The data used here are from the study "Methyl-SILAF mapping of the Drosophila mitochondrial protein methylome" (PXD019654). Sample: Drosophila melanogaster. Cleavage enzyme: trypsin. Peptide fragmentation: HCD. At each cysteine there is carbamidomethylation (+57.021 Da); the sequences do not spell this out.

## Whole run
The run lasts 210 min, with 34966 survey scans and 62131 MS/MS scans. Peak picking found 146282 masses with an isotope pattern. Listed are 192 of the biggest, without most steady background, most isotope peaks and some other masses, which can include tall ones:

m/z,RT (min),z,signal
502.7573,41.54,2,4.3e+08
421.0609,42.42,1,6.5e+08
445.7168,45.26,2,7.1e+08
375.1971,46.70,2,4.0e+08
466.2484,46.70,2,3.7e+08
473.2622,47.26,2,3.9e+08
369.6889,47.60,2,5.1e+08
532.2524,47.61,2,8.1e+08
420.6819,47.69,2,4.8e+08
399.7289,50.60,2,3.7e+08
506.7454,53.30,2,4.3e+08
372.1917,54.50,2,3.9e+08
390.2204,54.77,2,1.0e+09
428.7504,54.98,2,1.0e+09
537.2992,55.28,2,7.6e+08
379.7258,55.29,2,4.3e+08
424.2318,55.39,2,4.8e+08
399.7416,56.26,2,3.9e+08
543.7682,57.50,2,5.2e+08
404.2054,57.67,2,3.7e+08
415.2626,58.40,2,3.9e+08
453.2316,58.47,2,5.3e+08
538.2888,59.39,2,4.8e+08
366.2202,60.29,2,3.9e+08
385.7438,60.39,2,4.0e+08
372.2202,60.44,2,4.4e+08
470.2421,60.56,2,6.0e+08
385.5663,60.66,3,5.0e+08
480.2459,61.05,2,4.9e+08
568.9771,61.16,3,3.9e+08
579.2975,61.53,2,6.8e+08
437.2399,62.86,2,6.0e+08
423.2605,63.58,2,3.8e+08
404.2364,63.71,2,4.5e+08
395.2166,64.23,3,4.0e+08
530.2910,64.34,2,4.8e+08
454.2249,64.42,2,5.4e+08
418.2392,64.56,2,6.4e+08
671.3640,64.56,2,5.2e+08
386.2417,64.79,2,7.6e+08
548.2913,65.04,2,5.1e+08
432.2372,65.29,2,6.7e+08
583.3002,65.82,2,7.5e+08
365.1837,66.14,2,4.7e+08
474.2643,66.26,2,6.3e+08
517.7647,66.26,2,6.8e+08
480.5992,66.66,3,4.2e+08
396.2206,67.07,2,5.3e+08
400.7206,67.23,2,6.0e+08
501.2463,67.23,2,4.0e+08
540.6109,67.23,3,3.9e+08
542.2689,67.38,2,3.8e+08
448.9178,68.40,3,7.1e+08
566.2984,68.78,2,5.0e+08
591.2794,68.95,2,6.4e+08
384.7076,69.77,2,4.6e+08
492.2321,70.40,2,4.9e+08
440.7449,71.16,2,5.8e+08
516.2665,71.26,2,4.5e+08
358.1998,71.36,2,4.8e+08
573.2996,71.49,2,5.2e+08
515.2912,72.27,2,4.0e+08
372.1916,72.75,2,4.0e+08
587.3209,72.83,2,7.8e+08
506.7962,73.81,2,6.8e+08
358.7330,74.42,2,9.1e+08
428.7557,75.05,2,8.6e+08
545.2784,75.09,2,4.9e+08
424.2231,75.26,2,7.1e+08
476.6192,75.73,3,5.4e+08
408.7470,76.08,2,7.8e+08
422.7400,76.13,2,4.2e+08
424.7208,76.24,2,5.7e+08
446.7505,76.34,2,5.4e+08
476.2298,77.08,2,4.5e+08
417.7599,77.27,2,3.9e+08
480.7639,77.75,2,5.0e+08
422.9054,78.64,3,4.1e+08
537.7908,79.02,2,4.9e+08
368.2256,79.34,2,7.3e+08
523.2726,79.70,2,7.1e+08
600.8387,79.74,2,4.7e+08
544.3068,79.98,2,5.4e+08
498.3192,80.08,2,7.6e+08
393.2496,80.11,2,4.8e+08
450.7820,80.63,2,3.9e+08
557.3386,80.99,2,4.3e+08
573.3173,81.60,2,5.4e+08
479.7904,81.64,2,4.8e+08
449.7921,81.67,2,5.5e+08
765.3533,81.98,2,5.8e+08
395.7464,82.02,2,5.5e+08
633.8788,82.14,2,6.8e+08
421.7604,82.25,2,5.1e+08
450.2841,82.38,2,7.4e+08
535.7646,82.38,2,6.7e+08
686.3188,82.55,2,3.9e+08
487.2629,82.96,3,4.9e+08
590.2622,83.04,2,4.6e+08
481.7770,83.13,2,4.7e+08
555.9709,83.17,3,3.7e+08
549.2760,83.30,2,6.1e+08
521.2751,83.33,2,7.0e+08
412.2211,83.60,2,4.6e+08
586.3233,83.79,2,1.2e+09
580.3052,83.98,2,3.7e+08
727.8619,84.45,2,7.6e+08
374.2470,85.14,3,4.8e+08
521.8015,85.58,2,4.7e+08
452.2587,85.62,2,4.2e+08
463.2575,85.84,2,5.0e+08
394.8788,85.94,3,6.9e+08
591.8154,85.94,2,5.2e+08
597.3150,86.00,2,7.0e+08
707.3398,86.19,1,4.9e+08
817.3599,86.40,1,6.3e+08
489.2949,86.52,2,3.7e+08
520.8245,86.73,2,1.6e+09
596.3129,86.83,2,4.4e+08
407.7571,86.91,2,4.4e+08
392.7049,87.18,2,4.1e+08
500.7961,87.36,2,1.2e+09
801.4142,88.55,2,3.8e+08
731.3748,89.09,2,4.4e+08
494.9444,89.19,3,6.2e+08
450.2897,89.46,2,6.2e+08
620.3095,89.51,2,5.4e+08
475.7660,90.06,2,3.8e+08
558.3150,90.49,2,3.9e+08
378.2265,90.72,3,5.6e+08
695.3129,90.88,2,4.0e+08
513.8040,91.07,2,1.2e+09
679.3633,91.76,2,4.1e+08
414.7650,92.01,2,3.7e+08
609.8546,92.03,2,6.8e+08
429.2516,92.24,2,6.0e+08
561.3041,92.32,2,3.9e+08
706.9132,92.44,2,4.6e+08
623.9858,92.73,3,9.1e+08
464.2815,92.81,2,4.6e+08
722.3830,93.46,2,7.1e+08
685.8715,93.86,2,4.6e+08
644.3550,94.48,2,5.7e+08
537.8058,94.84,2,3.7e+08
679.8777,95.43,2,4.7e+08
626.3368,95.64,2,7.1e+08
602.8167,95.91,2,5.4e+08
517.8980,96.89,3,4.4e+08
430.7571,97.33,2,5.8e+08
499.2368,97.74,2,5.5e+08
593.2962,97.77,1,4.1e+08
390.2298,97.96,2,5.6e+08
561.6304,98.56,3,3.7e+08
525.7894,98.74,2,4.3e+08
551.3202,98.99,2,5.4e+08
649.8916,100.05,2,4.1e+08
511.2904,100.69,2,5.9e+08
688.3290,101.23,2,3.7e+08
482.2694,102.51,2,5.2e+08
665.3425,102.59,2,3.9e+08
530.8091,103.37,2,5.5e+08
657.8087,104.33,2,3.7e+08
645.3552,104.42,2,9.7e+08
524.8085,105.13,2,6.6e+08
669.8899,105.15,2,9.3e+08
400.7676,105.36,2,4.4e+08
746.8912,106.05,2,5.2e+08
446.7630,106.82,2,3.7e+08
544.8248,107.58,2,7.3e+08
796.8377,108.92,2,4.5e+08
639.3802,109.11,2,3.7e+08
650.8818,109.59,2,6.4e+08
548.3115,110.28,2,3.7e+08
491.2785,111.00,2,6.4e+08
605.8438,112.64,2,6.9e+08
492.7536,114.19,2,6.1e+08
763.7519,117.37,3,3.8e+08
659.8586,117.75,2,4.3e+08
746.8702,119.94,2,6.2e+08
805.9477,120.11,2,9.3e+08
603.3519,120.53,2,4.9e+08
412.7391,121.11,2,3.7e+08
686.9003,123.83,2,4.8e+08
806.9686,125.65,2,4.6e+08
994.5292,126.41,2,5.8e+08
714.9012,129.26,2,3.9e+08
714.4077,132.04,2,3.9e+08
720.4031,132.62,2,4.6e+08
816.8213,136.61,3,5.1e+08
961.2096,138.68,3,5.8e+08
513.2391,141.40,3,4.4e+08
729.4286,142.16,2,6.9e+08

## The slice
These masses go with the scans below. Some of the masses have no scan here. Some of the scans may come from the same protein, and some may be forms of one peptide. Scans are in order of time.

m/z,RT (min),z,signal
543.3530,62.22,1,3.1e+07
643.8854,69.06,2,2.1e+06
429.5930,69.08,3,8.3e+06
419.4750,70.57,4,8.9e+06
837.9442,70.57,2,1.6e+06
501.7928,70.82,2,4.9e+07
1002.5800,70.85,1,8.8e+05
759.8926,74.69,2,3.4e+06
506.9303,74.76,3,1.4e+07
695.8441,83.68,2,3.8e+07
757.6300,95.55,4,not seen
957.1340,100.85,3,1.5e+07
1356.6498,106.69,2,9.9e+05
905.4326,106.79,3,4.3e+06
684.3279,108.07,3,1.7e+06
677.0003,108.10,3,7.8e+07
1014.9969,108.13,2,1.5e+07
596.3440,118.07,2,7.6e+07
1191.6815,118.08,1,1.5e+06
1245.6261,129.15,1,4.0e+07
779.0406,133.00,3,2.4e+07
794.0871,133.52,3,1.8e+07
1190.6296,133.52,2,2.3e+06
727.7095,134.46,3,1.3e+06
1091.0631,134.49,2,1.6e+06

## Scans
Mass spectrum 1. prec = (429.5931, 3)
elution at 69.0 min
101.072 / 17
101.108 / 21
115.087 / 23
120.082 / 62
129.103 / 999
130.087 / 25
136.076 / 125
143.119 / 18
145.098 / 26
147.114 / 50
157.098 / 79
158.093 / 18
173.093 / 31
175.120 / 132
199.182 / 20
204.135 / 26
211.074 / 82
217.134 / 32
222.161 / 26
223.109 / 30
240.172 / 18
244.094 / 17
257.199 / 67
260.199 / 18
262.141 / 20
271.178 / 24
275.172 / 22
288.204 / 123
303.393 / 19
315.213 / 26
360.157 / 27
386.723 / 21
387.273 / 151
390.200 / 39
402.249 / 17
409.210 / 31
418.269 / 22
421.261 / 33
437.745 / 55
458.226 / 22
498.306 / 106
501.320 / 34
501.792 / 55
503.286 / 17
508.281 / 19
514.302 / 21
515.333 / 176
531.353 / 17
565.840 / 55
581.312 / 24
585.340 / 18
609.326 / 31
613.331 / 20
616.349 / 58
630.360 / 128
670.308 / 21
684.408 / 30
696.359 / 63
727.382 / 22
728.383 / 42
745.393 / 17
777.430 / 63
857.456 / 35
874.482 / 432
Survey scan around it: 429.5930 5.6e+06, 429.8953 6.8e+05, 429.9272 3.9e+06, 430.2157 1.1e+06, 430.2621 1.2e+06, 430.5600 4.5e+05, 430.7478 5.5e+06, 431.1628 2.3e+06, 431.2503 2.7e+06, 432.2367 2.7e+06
Hits:
* GVKKPFDQVIR [confident]
Marked peaks: immonium Q = 101.072 | immonium K = 101.108 | immonium F = 120.082 | a2 = 129.103 | b2 = 157.098 | y1-NH3 = 158.093 | y1 = 175.120 | DQ internal = 244.094 | a3 = 257.199 | y2-NH3 = 271.178 | y2 = 288.204 | PFD internal = 360.157 | b7++ = 386.723 | y3 = 387.273 | y7++ = 437.745 | y4-NH3 = 498.306 | KKPF internal = 501.320 | y8++ = 501.792 | y4 = 515.333 | y9++ = 565.840 | y5-NH3 = 613.331 | y5 = 630.360 | y6 = 777.430 | y7-NH3 = 857.456 | y7 = 874.482

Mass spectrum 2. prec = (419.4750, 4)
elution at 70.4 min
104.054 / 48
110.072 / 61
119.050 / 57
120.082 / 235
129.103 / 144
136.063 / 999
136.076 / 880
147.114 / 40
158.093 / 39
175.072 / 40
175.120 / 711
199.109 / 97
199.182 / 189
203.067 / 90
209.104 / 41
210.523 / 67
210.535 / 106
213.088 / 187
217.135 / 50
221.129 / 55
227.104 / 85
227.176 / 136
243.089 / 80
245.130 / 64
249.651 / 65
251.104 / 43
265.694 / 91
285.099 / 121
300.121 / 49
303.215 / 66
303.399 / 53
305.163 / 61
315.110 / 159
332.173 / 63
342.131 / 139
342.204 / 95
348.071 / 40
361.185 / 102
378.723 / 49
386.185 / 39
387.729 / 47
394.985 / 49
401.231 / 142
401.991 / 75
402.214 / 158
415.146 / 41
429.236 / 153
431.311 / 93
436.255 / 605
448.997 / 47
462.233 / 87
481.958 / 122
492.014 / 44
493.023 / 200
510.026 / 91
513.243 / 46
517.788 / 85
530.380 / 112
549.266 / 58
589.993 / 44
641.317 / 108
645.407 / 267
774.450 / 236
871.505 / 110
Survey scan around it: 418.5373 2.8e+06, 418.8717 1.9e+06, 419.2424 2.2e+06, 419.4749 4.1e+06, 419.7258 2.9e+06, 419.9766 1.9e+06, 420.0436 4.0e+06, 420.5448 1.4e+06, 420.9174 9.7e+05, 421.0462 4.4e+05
Hits:
* LLDSPDYPEDVKKR [confident]
Marked peaks: immonium Y = 136.076 | y1-NH3 = 158.093 | DS-CO internal = 175.072 | y1 = 175.120 | PE-CO internal = 199.109 | a2 = 199.182 | DS internal = 203.067 | PD internal = 213.088 | PE internal = 227.104 | b2 = 227.176 | y4++ = 265.694 | DSP internal = 300.121 | y2 = 303.215 | PED internal = 342.131 | b3 = 342.204 | y6-H2O++ = 378.723 | y6++ = 387.729 | DSPD internal = 415.146 | b4 = 429.236 | y3 = 431.311 | y7++ = 436.255 | y8++ = 517.788 | y4 = 530.380 | b6 = 641.317 | y5 = 645.407 | y6 = 774.450 | y7 = 871.505

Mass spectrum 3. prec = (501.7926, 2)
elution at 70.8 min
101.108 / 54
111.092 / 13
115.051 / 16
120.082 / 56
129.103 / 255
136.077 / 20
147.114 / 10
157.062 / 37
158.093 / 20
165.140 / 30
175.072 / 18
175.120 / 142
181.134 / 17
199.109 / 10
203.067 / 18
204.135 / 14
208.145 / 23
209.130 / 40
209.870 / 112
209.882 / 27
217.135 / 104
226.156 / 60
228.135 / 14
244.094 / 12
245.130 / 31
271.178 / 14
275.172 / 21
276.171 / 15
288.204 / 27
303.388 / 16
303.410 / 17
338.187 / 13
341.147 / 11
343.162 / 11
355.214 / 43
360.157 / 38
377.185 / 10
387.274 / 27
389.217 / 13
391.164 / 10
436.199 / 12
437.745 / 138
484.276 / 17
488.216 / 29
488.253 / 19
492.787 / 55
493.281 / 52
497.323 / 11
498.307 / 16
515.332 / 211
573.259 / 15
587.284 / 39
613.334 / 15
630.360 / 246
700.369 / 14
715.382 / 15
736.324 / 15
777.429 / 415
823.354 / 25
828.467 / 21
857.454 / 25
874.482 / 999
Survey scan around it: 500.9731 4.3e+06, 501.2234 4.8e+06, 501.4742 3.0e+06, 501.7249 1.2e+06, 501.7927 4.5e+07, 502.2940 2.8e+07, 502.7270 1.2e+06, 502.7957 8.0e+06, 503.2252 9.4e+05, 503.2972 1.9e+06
Relative to scan 1, this peptide measures about 284.19 Da lighter. The peaks in common include scan 1's y1, y2, y3, y4, y5, y6, y7 and y7++.
Hits:
* KPFDQVIR [confident]
Marked peaks: a1 = 101.108 | immonium F = 120.082 | y1-NH3 = 158.093 | y1 = 175.120 | b2-H2O = 208.145 | b2-NH3 = 209.130 | PF-CO internal = 217.135 | b2 = 226.156 | QV internal = 228.135 | DQ internal = 244.094 | PF internal = 245.130 | y2-NH3 = 271.178 | y2 = 288.204 | DQV internal = 343.162 | b3-H2O = 355.214 | PFD internal = 360.157 | y3 = 387.274 | y6++ = 389.217 | FDQ internal = 391.164 | y7++ = 437.745 | PFDQ internal = 488.216 | b4 = 488.253 | prec-H2O++ = 492.787 | prec-NH3++ = 493.281 | y4-H2O = 497.323 | y4-NH3 = 498.307 | y4 = 515.332 | PFDQV internal = 587.284 | y5-NH3 = 613.334 | y5 = 630.360 | PFDQVI internal = 700.369 | b6 = 715.382 | y6 = 777.429 | b7 = 828.467 | y7-NH3 = 857.454 | y7 = 874.482

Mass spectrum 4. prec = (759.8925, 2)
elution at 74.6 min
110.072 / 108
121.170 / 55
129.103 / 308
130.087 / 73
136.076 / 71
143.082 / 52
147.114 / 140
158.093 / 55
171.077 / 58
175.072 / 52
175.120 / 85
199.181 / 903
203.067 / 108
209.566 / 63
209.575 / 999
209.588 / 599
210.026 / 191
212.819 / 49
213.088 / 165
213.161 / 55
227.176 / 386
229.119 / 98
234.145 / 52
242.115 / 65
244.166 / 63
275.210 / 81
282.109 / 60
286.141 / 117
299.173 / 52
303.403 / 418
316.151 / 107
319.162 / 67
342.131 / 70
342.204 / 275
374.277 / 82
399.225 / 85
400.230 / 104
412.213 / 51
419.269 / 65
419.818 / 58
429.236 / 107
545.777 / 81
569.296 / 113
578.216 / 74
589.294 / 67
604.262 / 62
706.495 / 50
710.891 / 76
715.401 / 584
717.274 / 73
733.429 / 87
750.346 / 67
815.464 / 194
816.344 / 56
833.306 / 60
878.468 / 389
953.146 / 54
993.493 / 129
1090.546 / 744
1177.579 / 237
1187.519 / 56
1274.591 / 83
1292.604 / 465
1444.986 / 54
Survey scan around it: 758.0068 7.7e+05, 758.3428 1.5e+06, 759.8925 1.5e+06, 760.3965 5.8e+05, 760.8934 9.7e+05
Relative to scan 2, the neutral mass is about 156.10 Da lighter. Recurring here: scan 2's b2, b3 and b4. Shifted by that mass: that scan's y2 to 147.114 (y1 here), y3 to 275.210 (y2 here), y4 to 374.277 (y3 here), y7 to 715.401 (y6 here).
Hits:
* LLDSPDYPEDVKK [confident]
Marked peaks: y1-H2O = 129.103 | y1-NH3 = 130.087 | immonium Y = 136.076 | y1 = 147.114 | DS-CO internal = 175.072 | a2 = 199.181 | DS internal = 203.067 | PD internal = 213.088 | b2 = 227.176 | LD internal = 229.119 | y2 = 275.210 | LDS internal = 316.151 | PED internal = 342.131 | b3 = 342.204 | y3 = 374.277 | b4 = 429.236 | y9++ = 545.777 | PEDVK internal = 569.296 | y10++ = 589.294 | y6 = 715.401 | PDYPED internal = 717.274 | y7 = 878.468 | y8 = 993.493 | y9 = 1090.546 | y10 = 1177.579 | y11-H2O = 1274.591 | y11 = 1292.604

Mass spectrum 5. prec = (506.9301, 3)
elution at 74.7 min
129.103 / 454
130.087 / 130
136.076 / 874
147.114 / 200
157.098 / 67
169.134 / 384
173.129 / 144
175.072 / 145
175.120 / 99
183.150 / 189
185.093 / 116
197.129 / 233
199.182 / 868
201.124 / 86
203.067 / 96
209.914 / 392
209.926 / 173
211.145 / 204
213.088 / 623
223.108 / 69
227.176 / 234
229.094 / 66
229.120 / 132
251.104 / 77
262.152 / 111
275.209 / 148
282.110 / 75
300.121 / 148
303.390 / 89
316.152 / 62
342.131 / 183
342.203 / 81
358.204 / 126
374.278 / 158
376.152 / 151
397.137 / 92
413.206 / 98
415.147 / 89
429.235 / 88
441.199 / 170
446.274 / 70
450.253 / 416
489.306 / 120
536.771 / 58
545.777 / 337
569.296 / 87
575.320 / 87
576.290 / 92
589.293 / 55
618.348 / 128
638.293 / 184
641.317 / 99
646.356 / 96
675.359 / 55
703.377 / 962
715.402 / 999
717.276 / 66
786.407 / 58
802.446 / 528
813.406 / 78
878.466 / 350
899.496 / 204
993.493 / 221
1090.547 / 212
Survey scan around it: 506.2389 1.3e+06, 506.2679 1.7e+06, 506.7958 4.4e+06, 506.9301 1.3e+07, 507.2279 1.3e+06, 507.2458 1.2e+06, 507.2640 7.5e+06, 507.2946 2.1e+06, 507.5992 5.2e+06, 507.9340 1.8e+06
Same neutral mass as scan 4, in a different charge state and at about the same time. The peaks in common include that scan's y2, y3, y6, y7, y8, y9, y9++ and y10++.
Hits:
* LLDSPDYPEDVKK [confident]
Marked peaks: y1-H2O = 129.103 | y1-NH3 = 130.087 | immonium Y = 136.076 | y1 = 147.114 | SP-CO internal = 157.098 | DS-CO internal = 175.072 | SP internal = 185.093 | a2 = 199.182 | LD-CO internal = 201.124 | DS internal = 203.067 | PD internal = 213.088 | b2 = 227.176 | LD internal = 229.120 | y2 = 275.209 | DSP-H2O internal = 282.110 | DSP internal = 300.121 | LDS internal = 316.152 | PED internal = 342.131 | b3 = 342.203 | y6++ = 358.204 | y3 = 374.278 | PDY internal = 376.152 | LDSP internal = 413.206 | DSPD internal = 415.147 | b4 = 429.235 | PEDV internal = 441.199 | y4 = 489.306 | y9-H2O++ = 536.771 | y9++ = 545.777 | PEDVK internal = 569.296 | y10++ = 589.293 | y5 = 618.348 | y11-NH3++ = 638.293 | b6 = 641.317 | y6 = 715.402 | PDYPED internal = 717.276 | y7 = 878.466 | y8 = 993.493 | y9 = 1090.547
Another precursor seems to contribute: IPVGAETLGR, charge 2, m/z 506.80; its peaks: y1 = 175.120 | b2 = 211.145 | y4 = 446.274 | y5 = 575.320 | y6 = 646.356 | y7 = 703.377 | y8 = 802.446 | y9 = 899.496

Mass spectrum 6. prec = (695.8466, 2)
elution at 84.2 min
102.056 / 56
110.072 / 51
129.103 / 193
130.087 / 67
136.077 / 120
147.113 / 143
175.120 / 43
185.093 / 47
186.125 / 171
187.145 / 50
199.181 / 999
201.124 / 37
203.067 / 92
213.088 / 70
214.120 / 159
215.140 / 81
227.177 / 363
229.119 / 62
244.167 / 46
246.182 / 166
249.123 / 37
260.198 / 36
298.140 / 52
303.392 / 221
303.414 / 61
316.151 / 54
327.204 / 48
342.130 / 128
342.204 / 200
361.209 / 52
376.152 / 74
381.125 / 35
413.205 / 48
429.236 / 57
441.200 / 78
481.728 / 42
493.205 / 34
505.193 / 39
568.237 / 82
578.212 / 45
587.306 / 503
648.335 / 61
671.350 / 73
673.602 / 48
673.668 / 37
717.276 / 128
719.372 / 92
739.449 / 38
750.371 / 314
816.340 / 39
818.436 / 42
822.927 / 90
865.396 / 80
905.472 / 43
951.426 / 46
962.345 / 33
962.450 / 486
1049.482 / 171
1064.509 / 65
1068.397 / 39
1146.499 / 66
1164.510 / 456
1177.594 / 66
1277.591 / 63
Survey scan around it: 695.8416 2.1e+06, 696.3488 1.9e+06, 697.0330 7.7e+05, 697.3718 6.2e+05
Compared with scan 5, the neutral mass is about 128.09 Da lighter. Shared peaks include that scan's b2, b3, b4 and y1. Moved by the same mass: scan 5's y3 to 246.182 (y2 here), y4 to 361.209 (y3 here), y6 to 587.306 (y5 here), y7 to 750.371 (y6 here), y8 to 865.396 (y7 here).
Hits:
* LLDSPDYPEDVK [confident]
Marked peaks: immonium E = 102.056 | y1-H2O = 129.103 | y1-NH3 = 130.087 | immonium Y = 136.077 | y1 = 147.113 | SP internal = 185.093 | a2 = 199.181 | LD-CO internal = 201.124 | DS internal = 203.067 | PD internal = 213.088 | b2 = 227.177 | LD internal = 229.119 | y2 = 246.182 | LDS-H2O internal = 298.140 | LDS internal = 316.151 | PED internal = 342.130 | b3 = 342.204 | y3 = 361.209 | PDY internal = 376.152 | LDSP internal = 413.205 | b4 = 429.236 | PEDV internal = 441.200 | y8++ = 481.728 | DYPE internal = 505.193 | y5 = 587.306 | PDYPED internal = 717.276 | y6 = 750.371 | y7 = 865.396 | y8 = 962.450 | y9 = 1049.482 | y10-H2O = 1146.499 | y10 = 1164.510 | y11 = 1277.591

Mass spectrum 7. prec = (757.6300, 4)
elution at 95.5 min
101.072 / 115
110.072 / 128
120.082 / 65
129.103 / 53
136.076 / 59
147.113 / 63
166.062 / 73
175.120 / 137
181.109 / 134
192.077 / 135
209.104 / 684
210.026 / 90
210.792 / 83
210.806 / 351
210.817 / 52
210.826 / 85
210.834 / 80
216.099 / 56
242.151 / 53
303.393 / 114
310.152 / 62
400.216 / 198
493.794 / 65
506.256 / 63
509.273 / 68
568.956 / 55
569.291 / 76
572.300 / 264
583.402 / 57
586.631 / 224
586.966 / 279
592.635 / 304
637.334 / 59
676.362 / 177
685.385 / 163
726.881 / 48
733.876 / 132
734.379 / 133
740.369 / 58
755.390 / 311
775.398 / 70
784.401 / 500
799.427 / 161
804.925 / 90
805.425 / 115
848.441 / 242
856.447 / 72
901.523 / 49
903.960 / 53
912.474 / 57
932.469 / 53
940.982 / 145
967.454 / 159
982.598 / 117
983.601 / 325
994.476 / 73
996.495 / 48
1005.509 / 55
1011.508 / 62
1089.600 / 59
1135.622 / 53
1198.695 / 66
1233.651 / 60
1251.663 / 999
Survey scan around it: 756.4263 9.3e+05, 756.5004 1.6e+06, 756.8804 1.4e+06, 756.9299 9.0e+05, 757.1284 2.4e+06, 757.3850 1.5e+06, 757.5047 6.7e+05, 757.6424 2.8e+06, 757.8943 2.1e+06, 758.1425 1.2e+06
Hits:
* RACAILNGCQGQSVGSYTDSAGLEVVRR via the M+3 peak [fairly confident]
Marked peaks: immonium Q = 101.072 | immonium Y = 136.076 | y1 = 175.120 | SAG internal = 216.099 | AGL internal = 242.151 | b7++ = 400.216 | y9++ = 493.794 | b5 = 572.300 | b6 = 685.385 | y13++ = 726.881 | y14++ = 755.390 | b7 = 799.427 | y15++ = 804.925 | y15++ iso1 = 805.425 | y16++ = 848.441 | b8 = 856.447 | y17-NH3++ = 903.960 | y17++ = 912.474 | y18-NH3++ = 932.469 | y18++ = 940.982 | y19-NH3++ = 996.495

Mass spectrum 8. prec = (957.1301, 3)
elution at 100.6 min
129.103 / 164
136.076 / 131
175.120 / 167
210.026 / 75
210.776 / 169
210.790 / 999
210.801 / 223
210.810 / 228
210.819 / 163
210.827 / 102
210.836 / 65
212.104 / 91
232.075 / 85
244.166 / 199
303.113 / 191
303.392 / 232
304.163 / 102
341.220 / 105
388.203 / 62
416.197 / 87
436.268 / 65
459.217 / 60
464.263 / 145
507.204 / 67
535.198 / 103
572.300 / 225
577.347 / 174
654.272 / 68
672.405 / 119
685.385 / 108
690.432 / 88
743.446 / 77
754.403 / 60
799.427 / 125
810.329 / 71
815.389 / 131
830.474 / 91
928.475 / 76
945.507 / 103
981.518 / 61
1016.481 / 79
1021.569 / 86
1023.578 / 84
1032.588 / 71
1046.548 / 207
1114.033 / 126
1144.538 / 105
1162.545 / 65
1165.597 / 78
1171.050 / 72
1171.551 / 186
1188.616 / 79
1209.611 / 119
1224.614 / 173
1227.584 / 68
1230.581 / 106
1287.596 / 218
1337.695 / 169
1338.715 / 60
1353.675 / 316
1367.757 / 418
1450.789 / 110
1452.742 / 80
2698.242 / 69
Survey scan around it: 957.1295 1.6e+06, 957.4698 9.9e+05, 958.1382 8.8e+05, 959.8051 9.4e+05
Hits:
* RACAILNGCQGQSVGSYTDSAGLEVVR via the M+1 peak [tentative]
* RACAILNGCQGQ[Deamidated]SVGSYTDSAGLEVVR [tentative]
A deamidated peptide is hard to tell from a heavier isotope of the unmodified one.
Marked peaks (first sequence): immonium Y = 136.076 | y1 = 175.120 | ACA internal = 303.113 | ILN internal = 341.220 | ACAI internal = 416.197 | b4 = 459.217 | b5 = 572.300 | y6 = 672.405 | b6 = 685.385 | y7 = 743.446 | b7 = 799.427 | y8 = 830.474 | y9-NH3 = 928.475 | y9 = 945.507 | b9 = 1016.481 | y10 = 1046.548 | b10 = 1144.538 | y11 = 1209.611 | y13 = 1353.675 | y14 = 1452.742

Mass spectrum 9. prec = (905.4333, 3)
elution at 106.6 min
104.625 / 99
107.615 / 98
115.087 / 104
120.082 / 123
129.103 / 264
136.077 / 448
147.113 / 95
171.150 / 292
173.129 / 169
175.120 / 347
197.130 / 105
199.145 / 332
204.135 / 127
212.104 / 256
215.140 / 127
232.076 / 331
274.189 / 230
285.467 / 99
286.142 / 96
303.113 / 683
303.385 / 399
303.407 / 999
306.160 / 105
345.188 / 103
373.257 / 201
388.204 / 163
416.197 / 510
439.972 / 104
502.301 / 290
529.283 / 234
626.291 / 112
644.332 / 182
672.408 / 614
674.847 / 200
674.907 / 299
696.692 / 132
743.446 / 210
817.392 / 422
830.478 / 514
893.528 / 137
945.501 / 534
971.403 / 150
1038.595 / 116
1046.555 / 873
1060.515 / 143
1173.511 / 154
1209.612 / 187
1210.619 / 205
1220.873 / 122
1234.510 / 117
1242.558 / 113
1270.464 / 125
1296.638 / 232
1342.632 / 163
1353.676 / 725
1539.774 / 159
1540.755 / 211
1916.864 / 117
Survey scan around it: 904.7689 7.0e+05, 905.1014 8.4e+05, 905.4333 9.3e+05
Hits:
* ACAILNGCQGQSVGSYTDSAGLEVVR via the M+2 peak [fairly confident]
Marked peaks: immonium Y = 136.077 | VV-CO internal = 171.150 | y1 = 175.120 | VV internal = 199.145 | b2 = 232.076 | y2 = 274.189 | b3 = 303.113 | y3 = 373.257 | a4 = 388.204 | b4 = 416.197 | y4 = 502.301 | b5 = 529.283 | y6 = 672.408 | y7 = 743.446 | y8 = 830.478 | y9 = 945.501 | b9-NH3 = 971.403 | y10 = 1046.555 | b11 = 1173.511 | y11 = 1209.612 | y11 iso1 = 1210.619 | y12 = 1296.638 | y13 = 1353.676 | y15 = 1539.774

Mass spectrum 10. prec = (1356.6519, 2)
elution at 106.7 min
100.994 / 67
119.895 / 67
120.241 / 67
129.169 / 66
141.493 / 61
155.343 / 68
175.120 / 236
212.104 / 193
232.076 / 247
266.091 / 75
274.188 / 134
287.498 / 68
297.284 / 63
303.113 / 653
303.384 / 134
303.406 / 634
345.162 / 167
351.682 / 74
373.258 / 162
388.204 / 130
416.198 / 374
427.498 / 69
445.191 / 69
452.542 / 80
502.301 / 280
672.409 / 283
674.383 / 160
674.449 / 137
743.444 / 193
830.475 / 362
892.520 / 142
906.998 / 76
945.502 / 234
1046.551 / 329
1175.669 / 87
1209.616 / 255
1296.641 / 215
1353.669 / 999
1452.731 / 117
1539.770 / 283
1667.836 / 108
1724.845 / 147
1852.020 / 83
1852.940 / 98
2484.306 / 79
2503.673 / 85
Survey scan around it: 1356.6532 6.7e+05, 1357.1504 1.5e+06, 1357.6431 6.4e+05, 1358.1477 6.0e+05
Hits:
* ACAILNGCQGQSVGSYTDSAGLEVVR [confident]
Marked peaks: y1 = 175.120 | b2 = 232.076 | y2 = 274.188 | b3 = 303.113 | CAI internal = 345.162 | y3 = 373.258 | a4 = 388.204 | b4 = 416.198 | LNGC internal = 445.191 | y4 = 502.301 | y6 = 672.409 | y7 = 743.444 | y8 = 830.475 | y9 = 945.502 | y10 = 1046.551 | y11 = 1209.616 | y12 = 1296.641 | y13 = 1353.669 | y14 = 1452.731 | y15 = 1539.770 | y16 = 1667.836 | y17 = 1724.845

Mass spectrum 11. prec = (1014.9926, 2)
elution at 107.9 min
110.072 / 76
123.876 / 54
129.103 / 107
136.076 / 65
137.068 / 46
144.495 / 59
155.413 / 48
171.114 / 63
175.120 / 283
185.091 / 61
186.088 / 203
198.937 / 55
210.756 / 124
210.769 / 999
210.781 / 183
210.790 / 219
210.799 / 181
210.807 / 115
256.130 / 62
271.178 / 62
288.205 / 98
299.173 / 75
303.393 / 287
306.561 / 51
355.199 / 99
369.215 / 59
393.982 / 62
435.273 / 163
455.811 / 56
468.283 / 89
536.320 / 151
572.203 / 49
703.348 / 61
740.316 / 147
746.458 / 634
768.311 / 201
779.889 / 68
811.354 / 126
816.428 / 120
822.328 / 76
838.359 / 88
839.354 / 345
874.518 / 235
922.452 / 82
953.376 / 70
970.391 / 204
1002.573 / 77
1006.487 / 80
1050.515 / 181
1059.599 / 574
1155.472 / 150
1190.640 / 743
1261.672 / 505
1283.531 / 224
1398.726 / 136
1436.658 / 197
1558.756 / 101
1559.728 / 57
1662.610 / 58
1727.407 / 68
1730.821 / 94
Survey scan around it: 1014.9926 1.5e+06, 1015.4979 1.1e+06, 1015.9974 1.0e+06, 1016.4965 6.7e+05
Hits:
* ANIGDCHAMGQQPLTFLR [confident]
Marked peaks: immonium H = 110.072 | IG internal = 171.114 | y1 = 175.120 | b2 = 186.088 | a3 = 271.178 | y2 = 288.205 | b3 = 299.173 | y3 = 435.273 | y4 = 536.320 | a7 = 740.316 | y6 = 746.458 | b7 = 768.311 | y13++ = 779.889 | a8 = 811.354 | b8-NH3 = 822.328 | b8 = 839.354 | y7 = 874.518 | y16++ = 922.452 | b9 = 970.391 | y8 = 1002.573 | prec-NH3++ = 1006.487 | y9 = 1059.599 | b11 = 1155.472 | y10 = 1190.640 | y11 = 1261.672 | b12 = 1283.531 | y12 = 1398.726 | y13 = 1558.756 | y15 = 1730.821

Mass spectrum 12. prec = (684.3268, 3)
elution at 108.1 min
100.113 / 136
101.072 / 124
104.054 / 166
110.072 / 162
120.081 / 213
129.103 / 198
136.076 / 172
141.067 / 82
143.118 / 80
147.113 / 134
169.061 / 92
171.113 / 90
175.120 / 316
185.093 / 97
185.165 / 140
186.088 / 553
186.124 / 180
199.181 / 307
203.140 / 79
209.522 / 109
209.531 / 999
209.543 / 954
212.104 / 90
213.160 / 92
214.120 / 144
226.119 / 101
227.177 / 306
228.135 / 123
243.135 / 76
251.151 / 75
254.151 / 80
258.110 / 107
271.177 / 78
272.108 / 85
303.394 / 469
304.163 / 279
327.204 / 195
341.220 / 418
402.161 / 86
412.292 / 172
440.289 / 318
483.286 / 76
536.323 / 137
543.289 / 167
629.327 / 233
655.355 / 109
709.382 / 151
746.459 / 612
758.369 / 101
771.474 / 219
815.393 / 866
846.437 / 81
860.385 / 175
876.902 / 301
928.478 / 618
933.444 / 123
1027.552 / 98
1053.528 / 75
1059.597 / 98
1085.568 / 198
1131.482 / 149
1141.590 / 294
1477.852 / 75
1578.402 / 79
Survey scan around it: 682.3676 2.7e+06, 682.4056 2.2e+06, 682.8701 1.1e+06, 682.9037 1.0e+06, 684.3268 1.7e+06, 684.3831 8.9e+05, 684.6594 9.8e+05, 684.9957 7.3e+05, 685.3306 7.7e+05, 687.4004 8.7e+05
Hits:
* ANIGDCHAMGQQPLTFLR with a sodium ion in place of a proton (+21.982 Da); the site is not settled [tentative]
Marked peaks: immonium Q = 101.072 | immonium M = 104.054 | immonium H = 110.072 | immonium F = 120.081 | b2-NH3 = 169.061 | y1 = 175.120 | b2 = 186.088 | a3 = 271.177 | y4 = 536.323 | y6 = 746.459 | y15++ = 876.902 | y16++ = 933.444 | y9 = 1059.597

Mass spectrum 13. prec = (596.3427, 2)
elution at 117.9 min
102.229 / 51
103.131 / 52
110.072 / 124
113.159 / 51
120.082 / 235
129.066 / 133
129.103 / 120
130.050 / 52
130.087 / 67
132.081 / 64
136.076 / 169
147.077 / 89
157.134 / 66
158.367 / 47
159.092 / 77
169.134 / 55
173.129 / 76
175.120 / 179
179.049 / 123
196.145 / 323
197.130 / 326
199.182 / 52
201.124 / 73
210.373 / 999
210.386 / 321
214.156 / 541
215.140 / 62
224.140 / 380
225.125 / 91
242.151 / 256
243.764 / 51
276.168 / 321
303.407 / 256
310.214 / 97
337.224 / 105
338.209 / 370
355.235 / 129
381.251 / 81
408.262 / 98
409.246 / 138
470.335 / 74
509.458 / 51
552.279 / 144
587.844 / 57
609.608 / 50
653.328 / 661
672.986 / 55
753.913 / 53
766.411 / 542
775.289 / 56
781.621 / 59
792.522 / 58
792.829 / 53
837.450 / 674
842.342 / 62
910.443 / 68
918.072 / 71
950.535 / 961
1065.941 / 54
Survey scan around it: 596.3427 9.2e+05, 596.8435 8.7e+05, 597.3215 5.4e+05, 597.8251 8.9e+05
Hits:
* QLLALTFETR [confident]
Marked peaks: immonium F = 120.082 | y1 = 175.120 | LT-H2O internal = 197.130 | a2 = 214.156 | LT internal = 215.140 | b2-H2O = 224.140 | b2-NH3 = 225.125 | b2 = 242.151 | y2 = 276.168 | b3-H2O = 337.224 | b3-NH3 = 338.209 | b3 = 355.235 | b4-H2O = 408.262 | b4-NH3 = 409.246 | y4 = 552.279 | y5 = 653.328 | y6 = 766.411 | y7 = 837.450 | y8 = 950.535

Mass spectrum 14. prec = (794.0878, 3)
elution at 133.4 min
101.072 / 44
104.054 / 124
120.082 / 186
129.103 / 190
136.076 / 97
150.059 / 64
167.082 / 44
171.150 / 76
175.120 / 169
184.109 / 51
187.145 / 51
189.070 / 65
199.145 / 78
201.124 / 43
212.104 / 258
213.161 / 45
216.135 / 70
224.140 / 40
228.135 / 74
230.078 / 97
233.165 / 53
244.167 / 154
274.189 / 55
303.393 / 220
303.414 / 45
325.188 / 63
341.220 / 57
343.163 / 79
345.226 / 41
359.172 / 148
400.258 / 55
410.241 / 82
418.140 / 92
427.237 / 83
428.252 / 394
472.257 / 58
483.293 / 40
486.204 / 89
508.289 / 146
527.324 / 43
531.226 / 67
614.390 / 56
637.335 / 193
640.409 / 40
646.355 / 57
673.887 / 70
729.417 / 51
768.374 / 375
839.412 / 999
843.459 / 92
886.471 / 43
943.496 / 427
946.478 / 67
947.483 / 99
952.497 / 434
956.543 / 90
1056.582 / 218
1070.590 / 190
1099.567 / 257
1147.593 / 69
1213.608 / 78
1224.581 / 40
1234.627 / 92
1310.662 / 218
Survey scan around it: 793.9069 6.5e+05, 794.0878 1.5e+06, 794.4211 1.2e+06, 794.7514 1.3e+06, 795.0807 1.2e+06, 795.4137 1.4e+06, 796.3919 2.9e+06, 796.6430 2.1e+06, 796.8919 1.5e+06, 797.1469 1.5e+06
Hits:
* SKALTLDNINPNFIAMEYAVR [confident]
Marked peaks: immonium M = 104.054 | immonium F = 120.082 | immonium Y = 136.076 | y1 = 175.120 | NP-CO internal = 184.109 | NP internal = 212.104 | b2 = 216.135 | NI internal = 228.135 | DN internal = 230.078 | y2 = 274.189 | INP internal = 325.188 | LDN internal = 343.163 | y3 = 345.226 | PNF internal = 359.172 | b4 = 400.258 | PNFI internal = 472.257 | b5-H2O = 483.293 | y4 = 508.289 | b6 = 614.390 | y5 = 637.335 | b7 = 729.417 | y6 = 768.374 | y7 = 839.412 | b8 = 843.459 | y8 = 952.497 | b9 = 956.543 | b10 = 1070.590 | y9 = 1099.567 | y10 = 1213.608 | y11 = 1310.662

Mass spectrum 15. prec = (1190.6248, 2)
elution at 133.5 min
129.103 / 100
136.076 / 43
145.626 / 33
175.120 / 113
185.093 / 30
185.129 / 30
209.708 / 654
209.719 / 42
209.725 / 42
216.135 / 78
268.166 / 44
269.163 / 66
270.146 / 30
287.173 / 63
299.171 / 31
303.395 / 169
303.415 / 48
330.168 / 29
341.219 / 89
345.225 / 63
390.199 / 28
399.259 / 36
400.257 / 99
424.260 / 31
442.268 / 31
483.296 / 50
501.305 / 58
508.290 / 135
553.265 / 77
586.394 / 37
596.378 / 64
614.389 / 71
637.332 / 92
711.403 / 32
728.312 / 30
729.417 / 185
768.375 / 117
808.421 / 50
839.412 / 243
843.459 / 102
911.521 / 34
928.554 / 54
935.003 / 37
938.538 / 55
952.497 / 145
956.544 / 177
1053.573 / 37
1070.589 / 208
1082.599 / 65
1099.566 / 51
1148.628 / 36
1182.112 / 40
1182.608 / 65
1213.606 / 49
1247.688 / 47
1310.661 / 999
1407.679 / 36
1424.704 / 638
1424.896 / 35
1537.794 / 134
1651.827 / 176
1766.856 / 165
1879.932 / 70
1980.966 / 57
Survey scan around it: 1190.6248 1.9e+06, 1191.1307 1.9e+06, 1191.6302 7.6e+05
Same neutral mass as scan 14, at another charge and at about the same time. Recurring here: scan 14's y4, y5, y6, y7, y8, y9, y10 and y11.
Hits:
* SKALTLDNINPNFIAMEYAVR [confident]
Marked peaks: immonium Y = 136.076 | y1 = 175.120 | AL internal = 185.129 | b2 = 216.135 | b3-H2O = 269.163 | b3-NH3 = 270.146 | b3 = 287.173 | TLD internal = 330.168 | y3 = 345.225 | ALTL internal = 399.259 | b4 = 400.257 | b5-H2O = 483.296 | b5 = 501.305 | y4 = 508.290 | a6 = 586.394 | b6-H2O = 596.378 | b6 = 614.389 | y5 = 637.332 | b7-H2O = 711.403 | b7 = 729.417 | y6 = 768.375 | y7 = 839.412 | b8 = 843.459 | a9 = 928.554 | b9-H2O = 938.538 | y8 = 952.497 | b9 = 956.544 | b10 = 1070.589 | y9 = 1099.566 | prec-NH3++ = 1182.112 | prec-NH3++ iso1 = 1182.608 | y10 = 1213.606 | y11 = 1310.661 | y12-NH3 = 1407.679 | y12 = 1424.704 | y13 = 1537.794 | y14 = 1651.827 | y15 = 1766.856 | y16 = 1879.932

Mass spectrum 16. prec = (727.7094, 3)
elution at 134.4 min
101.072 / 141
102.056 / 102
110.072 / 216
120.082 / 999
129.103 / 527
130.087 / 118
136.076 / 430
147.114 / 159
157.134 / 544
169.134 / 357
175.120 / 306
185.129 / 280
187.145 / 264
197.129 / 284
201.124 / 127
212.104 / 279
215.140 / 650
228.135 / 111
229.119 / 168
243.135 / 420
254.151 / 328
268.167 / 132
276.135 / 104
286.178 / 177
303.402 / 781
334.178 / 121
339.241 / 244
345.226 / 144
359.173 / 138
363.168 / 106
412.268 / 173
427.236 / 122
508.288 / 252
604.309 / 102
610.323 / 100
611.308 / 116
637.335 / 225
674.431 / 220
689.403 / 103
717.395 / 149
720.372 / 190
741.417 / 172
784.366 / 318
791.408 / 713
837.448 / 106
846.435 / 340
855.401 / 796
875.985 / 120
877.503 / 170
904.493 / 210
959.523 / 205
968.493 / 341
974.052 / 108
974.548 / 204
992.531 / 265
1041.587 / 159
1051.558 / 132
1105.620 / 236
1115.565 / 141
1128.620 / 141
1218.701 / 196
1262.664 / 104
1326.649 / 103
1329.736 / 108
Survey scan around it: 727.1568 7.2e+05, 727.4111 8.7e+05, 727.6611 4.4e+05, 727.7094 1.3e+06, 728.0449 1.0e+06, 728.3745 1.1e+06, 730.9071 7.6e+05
Against scan 15, the neutral mass is about 199.13 Da lighter. Shared peaks include that scan's y1, y3, y4 and y5.
Hits:
* ALTLDNINPNFIAM[Oxidation]EYAVR [confident]
Marked peaks: immonium E = 102.056 | immonium F = 120.082 | immonium Y = 136.076 | a2 = 157.134 | y1 = 175.120 | b2 = 185.129 | b3-H2O = 268.167 | b3 = 286.178 | YAV internal = 334.178 | y3 = 345.226 | PNF internal = 359.173 | y4 = 508.288 | b6-H2O = 610.323 | b6-NH3 = 611.308 | y5 = 637.335 | y6-CH4SO = 720.372 | b7 = 741.417 | y6 = 784.366 | y7-CH4SO = 791.408 | b8-H2O = 837.448 | y7 = 855.401 | y8-CH4SO = 904.493 | y8 = 968.493 | y9-CH4SO = 1051.558 | y9 = 1115.565 | y11-CH4SO = 1262.664 | y11 = 1326.649

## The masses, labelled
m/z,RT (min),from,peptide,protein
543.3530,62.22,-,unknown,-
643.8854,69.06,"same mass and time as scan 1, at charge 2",GVKKPFDQVIR,Alat
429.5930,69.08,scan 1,GVKKPFDQVIR,Alat
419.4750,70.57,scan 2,LLDSPDYPEDVKKR,Alat
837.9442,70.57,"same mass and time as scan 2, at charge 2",LLDSPDYPEDVKKR,Alat
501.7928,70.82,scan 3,KPFDQVIR,Alat
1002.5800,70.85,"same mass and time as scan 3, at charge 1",KPFDQVIR,Alat
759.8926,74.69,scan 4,LLDSPDYPEDVKK,Alat
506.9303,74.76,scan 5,LLDSPDYPEDVKK,Alat
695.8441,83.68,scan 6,LLDSPDYPEDVK,Alat
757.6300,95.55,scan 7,RACAILNGCQGQSVGSYTDSAGLEVVRR via the M+3 peak,Alat
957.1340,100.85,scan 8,RACAILNGCQGQSVGSYTDSAGLEVVR via the M+1 peak (uncertain),Alat
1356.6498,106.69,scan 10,ACAILNGCQGQSVGSYTDSAGLEVVR,Alat
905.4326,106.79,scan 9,ACAILNGCQGQSVGSYTDSAGLEVVR via the M+2 peak,Alat
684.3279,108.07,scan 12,"ANIGDCHAMGQQPLTFLR, carrying a sodium ion in place of a proton (+21.982 Da) at an undetermined site (only a guess)","Alat, if the peptide is right"
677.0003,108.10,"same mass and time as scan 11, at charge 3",ANIGDCHAMGQQPLTFLR,Alat
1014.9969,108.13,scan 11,ANIGDCHAMGQQPLTFLR,Alat
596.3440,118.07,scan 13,QLLALTFETR,Alat
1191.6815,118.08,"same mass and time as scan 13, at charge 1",QLLALTFETR,Alat
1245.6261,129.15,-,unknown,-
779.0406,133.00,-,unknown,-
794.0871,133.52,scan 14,SKALTLDNINPNFIAMEYAVR,Alat
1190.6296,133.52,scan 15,SKALTLDNINPNFIAMEYAVR,Alat
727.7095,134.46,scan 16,ALTLDNINPNFIAM[Oxidation]EYAVR,Alat
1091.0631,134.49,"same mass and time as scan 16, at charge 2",ALTLDNINPNFIAM[Oxidation]EYAVR,Alat

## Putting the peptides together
- Scans 1, 2, 3, 4, 5, 6, 7, 8, 9, 10, 11, 13, 14, 15 and 16: 12 peptides of alanine transaminase (Alat, Q9VYD9). These scans cover residues 98-118 and 135-214 of its 575 residues. Scan 12 may belong here too.